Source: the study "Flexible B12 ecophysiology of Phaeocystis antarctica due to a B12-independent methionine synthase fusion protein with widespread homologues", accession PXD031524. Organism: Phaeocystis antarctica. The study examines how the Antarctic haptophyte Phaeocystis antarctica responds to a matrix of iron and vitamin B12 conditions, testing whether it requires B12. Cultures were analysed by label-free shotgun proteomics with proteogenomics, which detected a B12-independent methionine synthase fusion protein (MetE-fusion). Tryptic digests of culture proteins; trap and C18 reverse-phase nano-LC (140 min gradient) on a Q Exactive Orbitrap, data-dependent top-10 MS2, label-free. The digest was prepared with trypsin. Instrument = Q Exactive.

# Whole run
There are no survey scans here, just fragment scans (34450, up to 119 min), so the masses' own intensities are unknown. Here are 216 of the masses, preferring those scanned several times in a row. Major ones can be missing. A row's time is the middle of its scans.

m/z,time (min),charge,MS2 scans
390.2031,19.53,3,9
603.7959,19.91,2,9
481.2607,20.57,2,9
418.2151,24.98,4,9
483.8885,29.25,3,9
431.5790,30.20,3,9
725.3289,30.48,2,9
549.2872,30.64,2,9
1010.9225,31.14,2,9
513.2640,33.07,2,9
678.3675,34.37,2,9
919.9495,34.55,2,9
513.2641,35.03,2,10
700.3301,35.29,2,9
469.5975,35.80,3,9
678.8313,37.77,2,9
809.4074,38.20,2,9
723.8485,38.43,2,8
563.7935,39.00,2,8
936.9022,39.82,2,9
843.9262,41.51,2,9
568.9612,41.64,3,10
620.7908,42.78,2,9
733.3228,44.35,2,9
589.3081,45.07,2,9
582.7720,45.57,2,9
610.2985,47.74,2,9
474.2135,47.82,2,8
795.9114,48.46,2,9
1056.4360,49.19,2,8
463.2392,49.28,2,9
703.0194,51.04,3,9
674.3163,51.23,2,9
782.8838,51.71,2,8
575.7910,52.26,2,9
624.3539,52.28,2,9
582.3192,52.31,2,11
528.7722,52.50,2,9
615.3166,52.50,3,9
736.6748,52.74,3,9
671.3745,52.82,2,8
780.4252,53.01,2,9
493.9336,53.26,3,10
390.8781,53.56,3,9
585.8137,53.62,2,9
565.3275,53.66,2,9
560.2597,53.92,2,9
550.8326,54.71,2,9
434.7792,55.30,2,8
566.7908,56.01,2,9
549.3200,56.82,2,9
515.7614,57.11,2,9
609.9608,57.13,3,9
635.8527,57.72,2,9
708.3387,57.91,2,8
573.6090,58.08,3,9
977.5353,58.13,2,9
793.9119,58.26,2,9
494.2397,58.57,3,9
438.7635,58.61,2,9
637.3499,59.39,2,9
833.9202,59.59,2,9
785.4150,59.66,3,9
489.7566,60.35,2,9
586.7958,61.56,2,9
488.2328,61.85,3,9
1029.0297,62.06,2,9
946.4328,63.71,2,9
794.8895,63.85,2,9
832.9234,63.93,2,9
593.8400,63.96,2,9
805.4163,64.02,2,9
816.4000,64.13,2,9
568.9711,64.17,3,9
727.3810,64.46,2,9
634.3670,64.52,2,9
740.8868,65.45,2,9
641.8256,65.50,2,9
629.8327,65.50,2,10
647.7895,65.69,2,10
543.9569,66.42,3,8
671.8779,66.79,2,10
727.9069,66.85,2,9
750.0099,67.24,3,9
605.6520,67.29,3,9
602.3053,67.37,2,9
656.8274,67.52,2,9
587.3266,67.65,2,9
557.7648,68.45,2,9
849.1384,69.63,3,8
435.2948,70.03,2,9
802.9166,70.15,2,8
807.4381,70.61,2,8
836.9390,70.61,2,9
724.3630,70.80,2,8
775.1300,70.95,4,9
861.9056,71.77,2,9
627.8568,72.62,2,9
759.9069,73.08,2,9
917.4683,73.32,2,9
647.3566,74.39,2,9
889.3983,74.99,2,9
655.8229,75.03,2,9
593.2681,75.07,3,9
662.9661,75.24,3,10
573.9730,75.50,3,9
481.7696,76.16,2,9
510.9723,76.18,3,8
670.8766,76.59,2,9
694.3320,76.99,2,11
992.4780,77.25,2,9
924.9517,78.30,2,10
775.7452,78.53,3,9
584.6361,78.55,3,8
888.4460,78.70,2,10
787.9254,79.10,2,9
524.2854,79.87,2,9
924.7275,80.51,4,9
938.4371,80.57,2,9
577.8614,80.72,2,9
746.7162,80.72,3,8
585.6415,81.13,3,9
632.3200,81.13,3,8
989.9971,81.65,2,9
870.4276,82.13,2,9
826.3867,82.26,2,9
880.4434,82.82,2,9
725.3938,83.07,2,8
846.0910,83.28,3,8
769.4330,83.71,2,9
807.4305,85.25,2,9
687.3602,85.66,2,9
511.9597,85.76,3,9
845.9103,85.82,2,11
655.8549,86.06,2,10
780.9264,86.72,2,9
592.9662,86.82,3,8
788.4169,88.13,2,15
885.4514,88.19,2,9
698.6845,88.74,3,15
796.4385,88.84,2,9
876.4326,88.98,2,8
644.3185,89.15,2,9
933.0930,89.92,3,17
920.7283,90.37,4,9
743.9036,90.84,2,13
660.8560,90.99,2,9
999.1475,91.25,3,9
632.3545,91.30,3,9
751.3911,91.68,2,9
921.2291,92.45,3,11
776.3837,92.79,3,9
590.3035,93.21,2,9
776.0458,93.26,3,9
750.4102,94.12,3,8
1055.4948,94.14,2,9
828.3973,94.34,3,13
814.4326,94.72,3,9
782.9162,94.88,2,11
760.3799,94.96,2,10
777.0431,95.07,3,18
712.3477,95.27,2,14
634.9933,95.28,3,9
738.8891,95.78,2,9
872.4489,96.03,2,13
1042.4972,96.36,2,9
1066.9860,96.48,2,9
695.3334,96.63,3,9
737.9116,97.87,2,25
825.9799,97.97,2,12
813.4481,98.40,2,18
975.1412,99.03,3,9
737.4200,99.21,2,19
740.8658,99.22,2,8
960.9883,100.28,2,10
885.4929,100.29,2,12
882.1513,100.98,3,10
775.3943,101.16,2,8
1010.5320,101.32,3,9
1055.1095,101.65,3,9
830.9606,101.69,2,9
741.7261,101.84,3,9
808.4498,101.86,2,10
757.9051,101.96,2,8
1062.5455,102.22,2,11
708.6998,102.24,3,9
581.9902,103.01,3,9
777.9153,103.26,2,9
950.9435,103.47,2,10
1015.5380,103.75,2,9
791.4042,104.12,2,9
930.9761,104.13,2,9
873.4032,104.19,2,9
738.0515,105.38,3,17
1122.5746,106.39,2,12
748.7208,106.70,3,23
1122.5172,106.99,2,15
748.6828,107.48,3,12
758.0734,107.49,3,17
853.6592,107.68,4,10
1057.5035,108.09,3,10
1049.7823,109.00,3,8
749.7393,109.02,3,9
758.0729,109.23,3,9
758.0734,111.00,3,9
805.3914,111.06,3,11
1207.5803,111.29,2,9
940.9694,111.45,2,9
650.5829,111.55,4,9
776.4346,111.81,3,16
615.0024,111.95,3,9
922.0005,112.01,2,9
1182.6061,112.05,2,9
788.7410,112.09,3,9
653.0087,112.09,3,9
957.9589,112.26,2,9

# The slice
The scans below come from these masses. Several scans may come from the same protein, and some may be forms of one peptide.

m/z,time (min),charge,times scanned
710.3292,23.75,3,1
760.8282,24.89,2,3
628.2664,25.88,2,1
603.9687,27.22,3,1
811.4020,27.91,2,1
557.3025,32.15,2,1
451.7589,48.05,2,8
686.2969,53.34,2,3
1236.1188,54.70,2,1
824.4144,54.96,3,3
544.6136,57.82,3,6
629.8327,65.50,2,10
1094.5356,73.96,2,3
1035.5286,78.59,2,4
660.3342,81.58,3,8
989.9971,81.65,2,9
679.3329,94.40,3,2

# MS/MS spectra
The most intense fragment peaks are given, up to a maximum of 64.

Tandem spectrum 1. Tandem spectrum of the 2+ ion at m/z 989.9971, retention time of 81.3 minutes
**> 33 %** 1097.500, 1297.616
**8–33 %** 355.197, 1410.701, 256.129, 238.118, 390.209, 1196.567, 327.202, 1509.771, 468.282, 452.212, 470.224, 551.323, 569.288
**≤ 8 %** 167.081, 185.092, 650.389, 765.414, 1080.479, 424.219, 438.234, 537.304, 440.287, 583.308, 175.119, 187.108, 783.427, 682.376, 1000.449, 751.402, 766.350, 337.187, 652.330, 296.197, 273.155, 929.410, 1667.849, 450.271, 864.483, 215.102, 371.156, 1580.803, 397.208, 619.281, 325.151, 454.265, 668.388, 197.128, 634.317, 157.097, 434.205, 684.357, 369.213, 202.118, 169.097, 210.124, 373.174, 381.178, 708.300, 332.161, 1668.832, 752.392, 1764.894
Interpretation: DVPSAVITVPAYFNDSQR (confidence 0.99)
From: Heat shock protein 70 (PANT1444_LOCUS8552, A0A7S0HJD5)
Peak identities: 157.097 = internal-PS-CO | 167.081 = internal-PS-H2O | 169.097 = internal-PA | 175.119 = y1 | 185.092 = internal-PS | 187.108 = a2 | 197.128 = internal-VP | 215.102 = b2 | 238.118 = internal-PSA-H2O | 256.129 = internal-PSA | 332.161 = internal-PAY | 355.197 = internal-VPSA | 369.213 = internal-TVPA | 381.178 = b4-H2O | 390.209 = y3 | 452.212 = b5-H2O | 468.282 = internal-PSAVI | 470.224 = b5 | 569.288 = b6 | 619.281 = y5 | 682.376 = b7 | 708.300 = internal-PAYFND | 765.414 = b8-H2O | 766.350 = y6 | 783.427 = b8 | 864.483 = b9-H2O | 929.410 = y7 | 1000.449 = y8 | 1080.479 = y9-NH3 | 1097.500 = y9 | 1196.567 = y10 | 1297.616 = y11 | 1410.701 = y12 | 1509.771 = y13 | 1580.803 = y14 | 1667.849 = y15 | 1764.894 = y16

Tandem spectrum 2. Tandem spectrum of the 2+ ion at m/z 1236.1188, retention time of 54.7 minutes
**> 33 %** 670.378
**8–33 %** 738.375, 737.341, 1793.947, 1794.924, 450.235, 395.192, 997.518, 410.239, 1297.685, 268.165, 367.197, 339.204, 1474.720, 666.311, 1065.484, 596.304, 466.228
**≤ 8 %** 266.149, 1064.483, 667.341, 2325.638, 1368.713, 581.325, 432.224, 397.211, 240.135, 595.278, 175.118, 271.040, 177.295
Interpretation: AAPAVEQAPPAEAEAAPETPPATTIA (confidence 0.60)
From: Uncharacterized protein (PANT1444_LOCUS11503, A0A7S0ER98), if the peptide is right
Peak identities: 240.135 = b3 | 266.149 = internal-APP | 268.165 = internal-PAV | 339.204 = internal-APAV | 367.197 = internal-TPPA | 395.192 = internal-PPAE | 397.211 = internal-PAVE | 410.239 = b5 | 466.228 = internal-PPAEA | 596.304 = internal-PAVEQA | 667.341 = b7 | 670.378 = y7 | 738.375 = b8 | 997.518 = y10 | 1474.720 = b16

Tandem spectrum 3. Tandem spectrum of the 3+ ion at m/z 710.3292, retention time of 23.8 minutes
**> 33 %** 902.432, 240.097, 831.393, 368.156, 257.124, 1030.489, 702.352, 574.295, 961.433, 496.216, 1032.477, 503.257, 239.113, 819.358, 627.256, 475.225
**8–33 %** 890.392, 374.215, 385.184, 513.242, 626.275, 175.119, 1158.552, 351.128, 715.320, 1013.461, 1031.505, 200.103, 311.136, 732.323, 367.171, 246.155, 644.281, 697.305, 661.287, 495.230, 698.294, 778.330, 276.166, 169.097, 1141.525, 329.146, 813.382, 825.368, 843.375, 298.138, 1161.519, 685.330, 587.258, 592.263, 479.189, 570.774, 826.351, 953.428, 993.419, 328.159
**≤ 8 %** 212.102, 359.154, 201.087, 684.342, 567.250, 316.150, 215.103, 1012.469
Interpretation: QQQQMAQQQQAEQAEQAR (confidence 0.99)
From: Uncharacterized protein (PANT1444_LOCUS3686, A0A7S0HCM6)
Peak identities: 175.119 = y1 | 200.103 = internal-AQ | 201.087 = internal-AE | 239.113 = b2-H2O | 240.097 = b2-NH3 | 246.155 = y2 | 257.124 = b2 | 311.136 = internal-QAE-H2O | 328.159 = internal-AQQ | 329.146 = internal-QAE | 367.171 = b3-H2O | 368.156 = b3-NH3 | 374.215 = y3 | 385.184 = b3 | 495.230 = b4-H2O | 496.216 = b4-NH3 | 503.257 = y4 | 513.242 = b4 | 570.774 = y10-H2O++ | 574.295 = y5 | 626.275 = b5-H2O | 627.256 = b5-NH3 | 644.281 = b5 | 684.342 = y6-H2O | 685.330 = y6-NH3 | 697.305 = b6-H2O | 698.294 = b6-NH3 | 702.352 = y6 | 715.320 = b6 | 813.382 = y7-H2O | 825.368 = b7-H2O | 826.351 = b7-NH3 | 831.393 = y7 | 843.375 = b7 | 902.432 = y8 | 953.428 = b8-H2O | 1013.461 = y9-NH3 | 1030.489 = y9 | 1141.525 = y10-NH3 | 1158.552 = y10

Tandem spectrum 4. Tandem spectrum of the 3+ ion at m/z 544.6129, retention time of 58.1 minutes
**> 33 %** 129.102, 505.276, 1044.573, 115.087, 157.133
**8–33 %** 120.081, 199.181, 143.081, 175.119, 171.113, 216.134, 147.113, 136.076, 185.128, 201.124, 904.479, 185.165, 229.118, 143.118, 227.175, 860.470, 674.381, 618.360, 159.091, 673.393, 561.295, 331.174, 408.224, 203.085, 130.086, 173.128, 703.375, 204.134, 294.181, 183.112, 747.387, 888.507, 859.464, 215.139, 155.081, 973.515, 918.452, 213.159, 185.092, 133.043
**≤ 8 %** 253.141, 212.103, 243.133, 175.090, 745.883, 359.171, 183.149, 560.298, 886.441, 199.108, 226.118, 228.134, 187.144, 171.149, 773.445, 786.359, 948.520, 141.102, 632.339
Interpretation: AADDSKPSLELPGGFK (confidence 0.90)
From: Uncharacterized protein (PANT1444_LOCUS3120, A0A7S0E5A9)
Peak identities: 115.087 = a2 | 120.081 = immonium F | 129.102 = y1-H2O | 130.086 = y1-NH3 | 143.081 = b2 | 147.113 = y1 | 212.103 = internal-PGG | 253.141 = y5++ | 294.181 = y2 | 359.171 = internal-PGGF | 408.224 = y4 | 505.276 = y5 | 618.360 = y6 | 1044.573 = y10

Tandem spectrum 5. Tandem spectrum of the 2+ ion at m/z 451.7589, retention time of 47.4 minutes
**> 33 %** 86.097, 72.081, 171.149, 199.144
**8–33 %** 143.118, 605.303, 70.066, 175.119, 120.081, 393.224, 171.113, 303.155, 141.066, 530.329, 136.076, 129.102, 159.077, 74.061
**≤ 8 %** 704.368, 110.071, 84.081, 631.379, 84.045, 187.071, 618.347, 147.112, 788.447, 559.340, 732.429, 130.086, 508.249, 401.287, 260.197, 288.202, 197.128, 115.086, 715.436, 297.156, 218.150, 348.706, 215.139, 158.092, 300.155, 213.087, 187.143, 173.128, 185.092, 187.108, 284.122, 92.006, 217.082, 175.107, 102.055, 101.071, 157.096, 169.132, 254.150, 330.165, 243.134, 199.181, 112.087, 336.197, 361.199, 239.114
Interpretation: ADGVEGLLK at M+1 (confidence 0.30)
From: Histidinol dehydrogenase (PANT1444_LOCUS15203, A0A7S0F0K3), if the peptide is right
Peak identities: 72.081 = immonium V | 84.045 = immonium E-H2O | 84.081 = immonium K-NH3 | 86.097 = immonium L/I | 102.055 = immonium E | 129.102 = y1-H2O | 130.086 = y1-NH3 | 147.112 = y1 | 159.077 = a2 | 187.071 = b2 | 260.197 = y2 | 300.155 = internal-EGL | 559.340 = y5 | 715.436 = y7

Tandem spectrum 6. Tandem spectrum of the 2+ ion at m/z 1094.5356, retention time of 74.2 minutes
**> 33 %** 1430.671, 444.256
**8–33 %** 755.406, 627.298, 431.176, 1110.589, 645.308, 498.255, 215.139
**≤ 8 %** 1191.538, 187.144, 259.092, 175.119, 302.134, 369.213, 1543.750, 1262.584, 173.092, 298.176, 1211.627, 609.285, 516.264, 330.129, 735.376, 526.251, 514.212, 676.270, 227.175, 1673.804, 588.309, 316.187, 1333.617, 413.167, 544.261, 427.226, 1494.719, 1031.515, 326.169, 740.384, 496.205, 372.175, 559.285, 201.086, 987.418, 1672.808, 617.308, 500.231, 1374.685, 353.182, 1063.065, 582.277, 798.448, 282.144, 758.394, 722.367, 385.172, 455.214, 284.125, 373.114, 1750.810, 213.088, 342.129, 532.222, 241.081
Interpretation: unidentified

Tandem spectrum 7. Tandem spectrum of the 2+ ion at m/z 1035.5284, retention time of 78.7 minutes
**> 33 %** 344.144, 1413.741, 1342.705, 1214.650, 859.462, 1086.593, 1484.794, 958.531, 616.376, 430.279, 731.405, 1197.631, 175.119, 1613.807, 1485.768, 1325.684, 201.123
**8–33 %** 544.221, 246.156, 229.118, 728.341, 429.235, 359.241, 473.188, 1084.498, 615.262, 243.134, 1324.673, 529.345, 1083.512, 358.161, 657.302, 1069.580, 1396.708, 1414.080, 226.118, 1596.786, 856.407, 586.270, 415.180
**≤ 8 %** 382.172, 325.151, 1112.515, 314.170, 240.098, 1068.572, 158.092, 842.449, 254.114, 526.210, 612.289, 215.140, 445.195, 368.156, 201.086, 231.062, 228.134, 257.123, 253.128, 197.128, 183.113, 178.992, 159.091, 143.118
Interpretation: IDDIEAAQQQVQDSVALAR (confidence 0.99)
From: Histidinol dehydrogenase (PANT1444_LOCUS15203, A0A7S0F0K3)
Peak identities: 158.092 = y1-NH3 | 175.119 = y1 | 201.086 = internal-EA | 201.123 = a2 | 215.140 = internal-IE-CO | 228.134 = internal-QV | 229.118 = b2 | 231.062 = internal-DD | 243.134 = internal-IE | 246.156 = y2 | 257.123 = internal-QQ | 314.170 = internal-IEA | 344.144 = b3 | 358.161 = internal-DIE | 359.241 = y3 | 430.279 = y4 | 473.188 = internal-DDIE | 529.345 = y5 | 586.270 = b5 | 616.376 = y6 | 657.302 = b6 | 728.341 = b7 | 731.405 = y7 | 856.407 = b8 | 859.462 = y8 | 958.531 = y9 | 1068.572 = y10-H2O | 1069.580 = y10-H2O isotope | 1086.593 = y10 | 1112.515 = b10 | 1197.631 = y11-NH3 | 1214.650 = y11 | 1325.684 = y12-NH3 | 1342.705 = y12 | 1396.708 = y13-NH3 | 1413.741 = y13 | 1484.794 = y14 | 1596.786 = y15-NH3 | 1613.807 = y15

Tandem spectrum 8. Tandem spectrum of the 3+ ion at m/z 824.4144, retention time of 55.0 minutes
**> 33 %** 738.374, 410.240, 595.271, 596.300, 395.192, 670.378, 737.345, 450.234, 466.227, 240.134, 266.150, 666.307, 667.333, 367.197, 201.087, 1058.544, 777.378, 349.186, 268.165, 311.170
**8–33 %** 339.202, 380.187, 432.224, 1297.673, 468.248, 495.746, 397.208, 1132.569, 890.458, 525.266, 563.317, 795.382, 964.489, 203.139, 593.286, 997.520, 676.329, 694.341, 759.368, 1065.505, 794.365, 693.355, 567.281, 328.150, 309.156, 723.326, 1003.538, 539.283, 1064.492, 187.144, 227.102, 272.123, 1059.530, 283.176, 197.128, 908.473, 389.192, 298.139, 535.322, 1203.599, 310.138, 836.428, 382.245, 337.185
Interpretation: AAPAVEQAPPAEAEAAPETPPATTIA (confidence 0.90)
From: Uncharacterized protein (PANT1444_LOCUS11503, A0A7S0ER98)
Peak identities: 203.139 = y2 | 240.134 = b3 | 266.150 = internal-APP | 268.165 = internal-PAV | 272.123 = internal-AEA | 283.176 = a4 | 298.139 = internal-PAE | 310.138 = internal-PET-H2O | 311.170 = b4 | 328.150 = internal-PET | 337.185 = internal-APPA | 339.202 = internal-APAV | 367.197 = internal-TPPA | 382.245 = a5 | 395.192 = internal-PPAE | 397.208 = internal-PAVE | 410.240 = b5 | 466.227 = internal-PPAEA | 468.248 = internal-PPATT | 525.266 = internal-PAVEQ | 539.283 = b6 | 595.271 = internal-PPAEAE | 596.300 = internal-PAVEQA | 667.333 = b7 | 670.378 = y7 | 738.374 = b8 | 997.520 = y10 | 1132.569 = b12 | 1203.599 = b13

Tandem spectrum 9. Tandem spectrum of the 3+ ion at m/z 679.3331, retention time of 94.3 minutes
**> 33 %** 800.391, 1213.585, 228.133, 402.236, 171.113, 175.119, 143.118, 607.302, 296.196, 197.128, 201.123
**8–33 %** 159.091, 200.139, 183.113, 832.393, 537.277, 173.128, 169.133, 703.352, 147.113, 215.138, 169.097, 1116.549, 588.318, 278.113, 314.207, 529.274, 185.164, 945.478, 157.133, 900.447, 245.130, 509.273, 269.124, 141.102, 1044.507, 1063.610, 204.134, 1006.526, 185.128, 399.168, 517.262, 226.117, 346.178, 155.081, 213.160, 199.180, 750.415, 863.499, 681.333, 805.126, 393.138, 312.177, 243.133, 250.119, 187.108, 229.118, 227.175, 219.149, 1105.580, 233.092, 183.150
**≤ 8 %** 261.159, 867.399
Interpretation: AVINYDFPGNIEDYIHR (confidence 0.99)
From: Helicase C-terminal domain-containing protein (PANT1444_LOCUS19030, A0A7S0I0R0)
Peak identities: 143.118 = a2 | 171.113 = b2 | 175.119 = y1 | 269.124 = internal-PGN | 312.177 = y2 | 393.138 = internal-NYD | 588.318 = y4 | 607.302 = y10++ | 703.352 = y5 | 832.393 = y6 | 945.478 = y7 | 1116.549 = y9 | 1213.585 = y10

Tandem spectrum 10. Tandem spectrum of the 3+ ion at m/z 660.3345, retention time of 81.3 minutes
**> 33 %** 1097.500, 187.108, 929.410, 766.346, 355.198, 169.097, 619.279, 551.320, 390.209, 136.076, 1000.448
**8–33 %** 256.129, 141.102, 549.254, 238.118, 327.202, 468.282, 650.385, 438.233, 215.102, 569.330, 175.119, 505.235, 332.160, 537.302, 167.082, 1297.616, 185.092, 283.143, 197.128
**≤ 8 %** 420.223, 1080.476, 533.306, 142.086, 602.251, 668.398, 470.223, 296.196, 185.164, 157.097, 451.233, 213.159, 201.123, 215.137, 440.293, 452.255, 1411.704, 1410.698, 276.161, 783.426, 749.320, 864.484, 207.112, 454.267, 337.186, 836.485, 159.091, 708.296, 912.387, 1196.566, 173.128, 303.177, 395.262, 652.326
The same neutral mass as scan 1, at another charge and at about the same time. Shared peaks include that scan's y5, y6, y7, y8, y9, y10, y11 and y12.
Interpretation: DVPSAVITVPAYFNDSQR (confidence 0.99)
From: Heat shock protein 70 (PANT1444_LOCUS8552, A0A7S0HJD5)
Peak identities: 136.076 = immonium Y | 141.102 = internal-PA-CO | 157.097 = internal-PS-CO | 167.082 = internal-PS-H2O | 169.097 = internal-PA | 173.128 = internal-TV-CO | 175.119 = y1 | 185.092 = internal-PS | 185.164 = internal-VI-CO | 187.108 = a2 | 197.128 = internal-VP | 201.123 = internal-TV | 213.159 = internal-VI | 215.102 = b2 | 215.137 = internal-IT | 238.118 = internal-PSA-H2O | 256.129 = internal-PSA | 303.177 = y2 | 332.160 = internal-PAY | 355.198 = internal-VPSA | 390.209 = y3 | 468.282 = internal-PSAVI | 470.223 = b5 | 505.235 = y4 | 549.254 = y9++ | 569.330 = internal-PSAVIT | 602.251 = y5-NH3 | 619.279 = y5 | 708.296 = internal-PAYFND | 749.320 = y6-NH3 | 766.346 = y6 | 783.426 = b8 | 864.484 = b9-H2O | 912.387 = y7-NH3 | 929.410 = y7 | 1000.448 = y8 | 1080.476 = y9-NH3 | 1097.500 = y9 | 1196.566 = y10 | 1297.616 = y11 | 1410.698 = y12 | 1411.704 = y12 isotope

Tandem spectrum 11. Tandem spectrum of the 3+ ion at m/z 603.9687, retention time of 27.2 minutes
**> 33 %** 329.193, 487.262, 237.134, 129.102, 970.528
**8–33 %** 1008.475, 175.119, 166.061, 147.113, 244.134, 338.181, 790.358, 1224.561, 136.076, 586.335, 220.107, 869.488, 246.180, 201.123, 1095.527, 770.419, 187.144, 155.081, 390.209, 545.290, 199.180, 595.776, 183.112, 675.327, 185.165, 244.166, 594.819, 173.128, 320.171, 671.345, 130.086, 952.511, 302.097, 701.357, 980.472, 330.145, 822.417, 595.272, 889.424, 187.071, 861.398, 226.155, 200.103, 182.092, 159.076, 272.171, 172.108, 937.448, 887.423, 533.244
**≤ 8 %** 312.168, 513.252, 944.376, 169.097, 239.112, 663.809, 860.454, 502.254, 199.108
Interpretation: NQNRPLAEGEDVPGGTR (confidence 0.99)
From: Uncharacterized protein (PANT1444_LOCUS12115, A0A7S0ER69)
Peak identities: 175.119 = y1 | 244.134 = y5++ | 302.097 = internal-GED | 390.209 = y4 | 487.262 = y5 | 513.252 = b4 | 586.335 = y6 | 701.357 = y7 | 887.423 = y9 | 1224.561 = b11

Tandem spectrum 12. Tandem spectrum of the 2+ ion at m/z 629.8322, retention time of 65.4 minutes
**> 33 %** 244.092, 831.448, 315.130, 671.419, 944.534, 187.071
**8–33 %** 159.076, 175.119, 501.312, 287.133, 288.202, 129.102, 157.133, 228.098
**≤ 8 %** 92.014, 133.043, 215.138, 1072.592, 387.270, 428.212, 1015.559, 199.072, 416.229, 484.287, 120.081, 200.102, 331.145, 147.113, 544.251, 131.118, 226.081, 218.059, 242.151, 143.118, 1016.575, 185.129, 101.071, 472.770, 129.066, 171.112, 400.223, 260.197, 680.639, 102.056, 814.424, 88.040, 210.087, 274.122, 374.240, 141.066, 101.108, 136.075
Interpretation: DAGAIC[Carbamidomethyl]GLNVLR (confidence 0.99)
From: Heat shock protein 70 (PANT1444_LOCUS8552, A0A7S0HJD5)
Peak identities: 88.040 = a1 | 101.071 = internal-AG-CO | 129.066 = internal-AG | 133.043 = immonium C(cam) | 143.118 = internal-GL-CO | 157.133 = internal-AI-CO | 159.076 = a2 | 171.112 = internal-GL | 175.119 = y1 | 185.129 = internal-AI | 187.071 = b2 | 200.102 = internal-AGA | 218.059 = internal-C[Carbamidomethyl]G | 226.081 = b3-H2O | 242.151 = internal-GAI | 244.092 = b3 | 274.122 = internal-IC[Carbamidomethyl] | 287.133 = a4 | 288.202 = y2 | 315.130 = b4 | 331.145 = internal-IC[Carbamidomethyl]G | 387.270 = y3 | 416.229 = y7++ | 428.212 = b5 | 472.770 = y8++ | 484.287 = y4-NH3 | 501.312 = y4 | 671.419 = y6 | 814.424 = y7-NH3 | 831.448 = y7 | 944.534 = y8 | 1072.592 = y10

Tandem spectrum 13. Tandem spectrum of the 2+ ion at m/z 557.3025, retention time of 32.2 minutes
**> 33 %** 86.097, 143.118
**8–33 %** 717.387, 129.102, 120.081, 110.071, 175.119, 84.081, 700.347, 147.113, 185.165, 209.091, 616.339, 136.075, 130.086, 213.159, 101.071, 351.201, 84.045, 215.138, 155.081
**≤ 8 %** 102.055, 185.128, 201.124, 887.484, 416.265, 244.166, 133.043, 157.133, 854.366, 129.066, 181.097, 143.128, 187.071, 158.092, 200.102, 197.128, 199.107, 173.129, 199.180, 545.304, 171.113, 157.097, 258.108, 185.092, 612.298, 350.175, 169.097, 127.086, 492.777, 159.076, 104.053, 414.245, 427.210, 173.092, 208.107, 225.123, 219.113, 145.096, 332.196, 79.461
Interpretation: EPGITAEQIR (confidence 0.90)
From: Glucose-6-phosphate 1-dehydrogenase (PANT1444_LOCUS2282, A0A7S0HDL4)
Peak identities: 84.045 = immonium E-H2O | 86.097 = immonium L/I | 101.071 = immonium Q | 102.055 = a1 | 158.092 = y1-NH3 | 175.119 = y1 | 199.107 = a2 | 209.091 = b2-H2O | 416.265 = y3 | 492.777 = y9++ | 545.304 = y4 | 616.339 = y5 | 717.387 = y6 | 887.484 = y8

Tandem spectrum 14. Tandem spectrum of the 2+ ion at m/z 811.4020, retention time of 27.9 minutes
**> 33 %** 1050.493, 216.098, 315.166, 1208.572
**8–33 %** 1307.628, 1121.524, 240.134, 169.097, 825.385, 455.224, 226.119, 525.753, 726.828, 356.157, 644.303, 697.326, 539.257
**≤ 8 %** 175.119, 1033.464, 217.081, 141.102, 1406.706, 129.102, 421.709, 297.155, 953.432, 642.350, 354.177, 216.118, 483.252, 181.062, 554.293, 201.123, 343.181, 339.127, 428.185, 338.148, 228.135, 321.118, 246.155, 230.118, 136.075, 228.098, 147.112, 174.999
Interpretation: SQVVSAPQGASAGGYSR (confidence 0.99)
From: Helicase C-terminal domain-containing protein (PANT1444_LOCUS19030, A0A7S0I0R0)
Peak identities: 136.075 = immonium Y | 141.102 = internal-AP-CO | 169.097 = internal-AP | 175.119 = y1 | 216.098 = b2 | 226.119 = internal-PQ | 228.135 = internal-QV | 297.155 = b3-H2O | 315.166 = b3 | 354.177 = internal-APQG | 483.252 = b5-H2O | 525.753 = y11++ | 539.257 = y5 | 554.293 = b6-H2O | 697.326 = y7 | 825.385 = y9 | 953.432 = y10 | 1033.464 = y11-NH3 | 1050.493 = y11 | 1121.524 = y12 | 1208.572 = y13 | 1307.628 = y14 | 1406.706 = y15

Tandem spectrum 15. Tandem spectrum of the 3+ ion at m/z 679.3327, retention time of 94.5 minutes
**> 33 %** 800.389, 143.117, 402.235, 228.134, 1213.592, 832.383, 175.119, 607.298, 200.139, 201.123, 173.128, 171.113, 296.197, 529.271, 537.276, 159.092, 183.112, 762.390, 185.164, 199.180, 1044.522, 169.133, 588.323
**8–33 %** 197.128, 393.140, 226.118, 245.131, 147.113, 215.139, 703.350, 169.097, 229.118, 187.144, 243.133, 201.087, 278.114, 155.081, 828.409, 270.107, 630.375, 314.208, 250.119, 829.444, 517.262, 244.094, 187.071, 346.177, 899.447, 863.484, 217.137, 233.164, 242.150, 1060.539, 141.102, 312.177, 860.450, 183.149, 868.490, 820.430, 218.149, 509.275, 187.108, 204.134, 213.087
Same precursor as scan 9 and at about the same time. Shared peaks include scan 9's b2, y1, y2, y4, y5, y6, y10 and y10++.
Interpretation: AVINYDFPGNIEDYIHR (confidence 0.90)
From: Helicase C-terminal domain-containing protein (PANT1444_LOCUS19030, A0A7S0I0R0)
Peak identities: 143.117 = a2 | 171.113 = b2 | 175.119 = y1 | 312.177 = y2 | 393.140 = internal-NYD | 588.323 = y4 | 607.298 = y10++ | 703.350 = y5 | 832.383 = y6 | 1213.592 = y10

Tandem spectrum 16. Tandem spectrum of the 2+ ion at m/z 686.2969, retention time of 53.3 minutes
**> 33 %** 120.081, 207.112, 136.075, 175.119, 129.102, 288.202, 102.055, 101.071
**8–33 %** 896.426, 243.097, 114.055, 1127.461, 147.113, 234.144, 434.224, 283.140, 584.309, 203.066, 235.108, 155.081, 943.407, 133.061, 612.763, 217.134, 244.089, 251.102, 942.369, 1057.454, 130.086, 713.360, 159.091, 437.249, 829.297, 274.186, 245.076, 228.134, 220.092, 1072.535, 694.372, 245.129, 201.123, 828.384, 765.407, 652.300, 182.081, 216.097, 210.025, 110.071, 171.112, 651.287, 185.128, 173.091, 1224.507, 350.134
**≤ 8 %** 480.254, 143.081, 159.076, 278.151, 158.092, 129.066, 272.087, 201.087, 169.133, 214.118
Interpretation: SDSADPFGDGFTR (confidence 0.70)
From: Uncharacterized protein (PANT1444_LOCUS10495, A0A7S0EN16), if the peptide is right
Peak identities: 120.081 = immonium F | 158.092 = y1-NH3 | 175.119 = y1 | 203.066 = b2 | 272.087 = b3-H2O | 480.254 = y4 | 652.300 = y6 | 896.426 = y8

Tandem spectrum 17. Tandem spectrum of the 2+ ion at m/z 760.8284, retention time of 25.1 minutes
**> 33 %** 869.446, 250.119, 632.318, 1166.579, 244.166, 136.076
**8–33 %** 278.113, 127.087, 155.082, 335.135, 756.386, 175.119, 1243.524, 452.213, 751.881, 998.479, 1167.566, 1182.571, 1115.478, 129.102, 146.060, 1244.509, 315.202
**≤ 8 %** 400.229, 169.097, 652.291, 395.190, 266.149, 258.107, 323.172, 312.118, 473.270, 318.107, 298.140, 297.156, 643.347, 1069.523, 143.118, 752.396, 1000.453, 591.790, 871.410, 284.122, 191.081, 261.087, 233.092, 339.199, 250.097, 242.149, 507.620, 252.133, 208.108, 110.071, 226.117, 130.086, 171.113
Interpretation: NYGADEDGPESAAPK (confidence 0.99)
From: Uncharacterized protein (PANT1444_LOCUS15652, A0A7S0HVC3)
Peak identities: 129.102 = y1-H2O | 130.086 = y1-NH3 | 136.076 = immonium Y | 244.166 = y2 | 250.119 = a2 | 261.087 = b2-NH3 | 278.113 = b2 | 284.122 = internal-GPE | 315.202 = y3 | 318.107 = b3-NH3 | 335.135 = b3 | 473.270 = y5 | 756.386 = y8 | 871.410 = y9 | 1000.453 = y10 | 1115.478 = y11 | 1243.524 = y13

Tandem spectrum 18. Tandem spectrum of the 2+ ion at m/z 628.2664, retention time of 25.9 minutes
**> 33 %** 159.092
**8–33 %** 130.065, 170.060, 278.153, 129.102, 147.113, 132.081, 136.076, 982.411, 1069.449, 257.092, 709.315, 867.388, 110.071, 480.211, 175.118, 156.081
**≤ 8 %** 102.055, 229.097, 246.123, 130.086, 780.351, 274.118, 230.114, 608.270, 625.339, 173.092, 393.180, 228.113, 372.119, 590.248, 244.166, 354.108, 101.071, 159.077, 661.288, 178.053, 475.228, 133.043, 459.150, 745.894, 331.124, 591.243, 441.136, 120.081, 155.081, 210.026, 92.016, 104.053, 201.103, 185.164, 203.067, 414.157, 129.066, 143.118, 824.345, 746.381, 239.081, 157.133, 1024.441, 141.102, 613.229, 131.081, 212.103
Interpretation: WSDSATQSDMK (confidence 0.99)
From: Heat shock protein 70 (PANT1444_LOCUS8552, A0A7S0HJD5)
Peak identities: 101.071 = immonium Q | 104.053 = immonium M | 129.102 = y1-H2O | 130.086 = y1-NH3 | 131.081 = internal-SA-CO | 147.113 = y1 | 155.081 = internal-AT-H2O | 159.077 = internal-SA | 159.092 = immonium W | 173.092 = internal-AT | 203.067 = internal-SD | 212.103 = internal-TQ-H2O | 230.114 = internal-TQ | 246.123 = a2 | 274.118 = b2 | 278.153 = y2 | 331.124 = internal-QSD | 393.180 = y3 | 480.211 = y4 | 591.243 = y5-NH3 | 608.270 = y5 | 709.315 = y6 | 780.351 = y7 | 867.388 = y8 | 982.411 = y9 | 1069.449 = y10

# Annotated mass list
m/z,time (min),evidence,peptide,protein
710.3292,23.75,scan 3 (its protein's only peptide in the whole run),QQQQMAQQQQAEQAEQAR,Uncharacterized protein (A0A7S0HCM6) (rests on one peptide)
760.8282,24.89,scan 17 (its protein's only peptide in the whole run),NYGADEDGPESAAPK,Uncharacterized protein (A0A7S0HVC3) (rests on one peptide)
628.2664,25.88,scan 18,WSDSATQSDMK,Heat shock protein 70 (A0A7S0HJD5)
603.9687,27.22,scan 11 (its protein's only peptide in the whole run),NQNRPLAEGEDVPGGTR,Uncharacterized protein (A0A7S0ER69) (rests on one peptide)
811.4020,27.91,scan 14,SQVVSAPQGASAGGYSR,Helicase C-terminal domain-containing protein (A0A7S0I0R0)
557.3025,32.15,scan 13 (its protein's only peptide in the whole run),EPGITAEQIR,Glucose-6-phosphate 1-dehydrogenase (A0A7S0HDL4) (rests on one peptide)
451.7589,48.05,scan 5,ADGVEGLLK at M+1 (only a guess),"Histidinol dehydrogenase (A0A7S0F0K3), if the peptide is right"
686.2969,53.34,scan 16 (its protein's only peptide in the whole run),SDSADPFGDGFTR (uncertain),"Uncharacterized protein (A0A7S0EN16), if the peptide is right (rests on one peptide)"
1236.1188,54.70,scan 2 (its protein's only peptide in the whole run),AAPAVEQAPPAEAEAAPETPPATTIA (uncertain),"Uncharacterized protein (A0A7S0ER98), if the peptide is right (rests on one peptide)"
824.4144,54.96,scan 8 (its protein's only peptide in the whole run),AAPAVEQAPPAEAEAAPETPPATTIA,Uncharacterized protein (A0A7S0ER98) (rests on one peptide)
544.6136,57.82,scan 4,AADDSKPSLELPGGFK,Uncharacterized protein (A0A7S0E5A9)
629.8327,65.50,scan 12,DAGAIC[Carbamidomethyl]GLNVLR,Heat shock protein 70 (A0A7S0HJD5)
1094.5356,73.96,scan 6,no label,-
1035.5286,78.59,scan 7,IDDIEAAQQQVQDSVALAR,Histidinol dehydrogenase (A0A7S0F0K3)
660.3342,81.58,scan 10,DVPSAVITVPAYFNDSQR,Heat shock protein 70 (A0A7S0HJD5)
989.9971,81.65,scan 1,DVPSAVITVPAYFNDSQR,Heat shock protein 70 (A0A7S0HJD5)
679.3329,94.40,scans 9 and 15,AVINYDFPGNIEDYIHR,Helicase C-terminal domain-containing protein (A0A7S0I0R0)

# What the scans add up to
- Scans 1, 10, 12 and 18: 3 peptides of Heat shock protein 70 (PANT1444_LOCUS8552, A0A7S0HJD5). These scans cover residues 26-36, 87-104 and 109-120 of its 128 residues.
- Scans 9, 14 and 15: 2 peptides of Helicase C-terminal domain-containing protein (PANT1444_LOCUS19030, A0A7S0I0R0). These scans cover residues 38-54 and 135-151 of its 260 residues.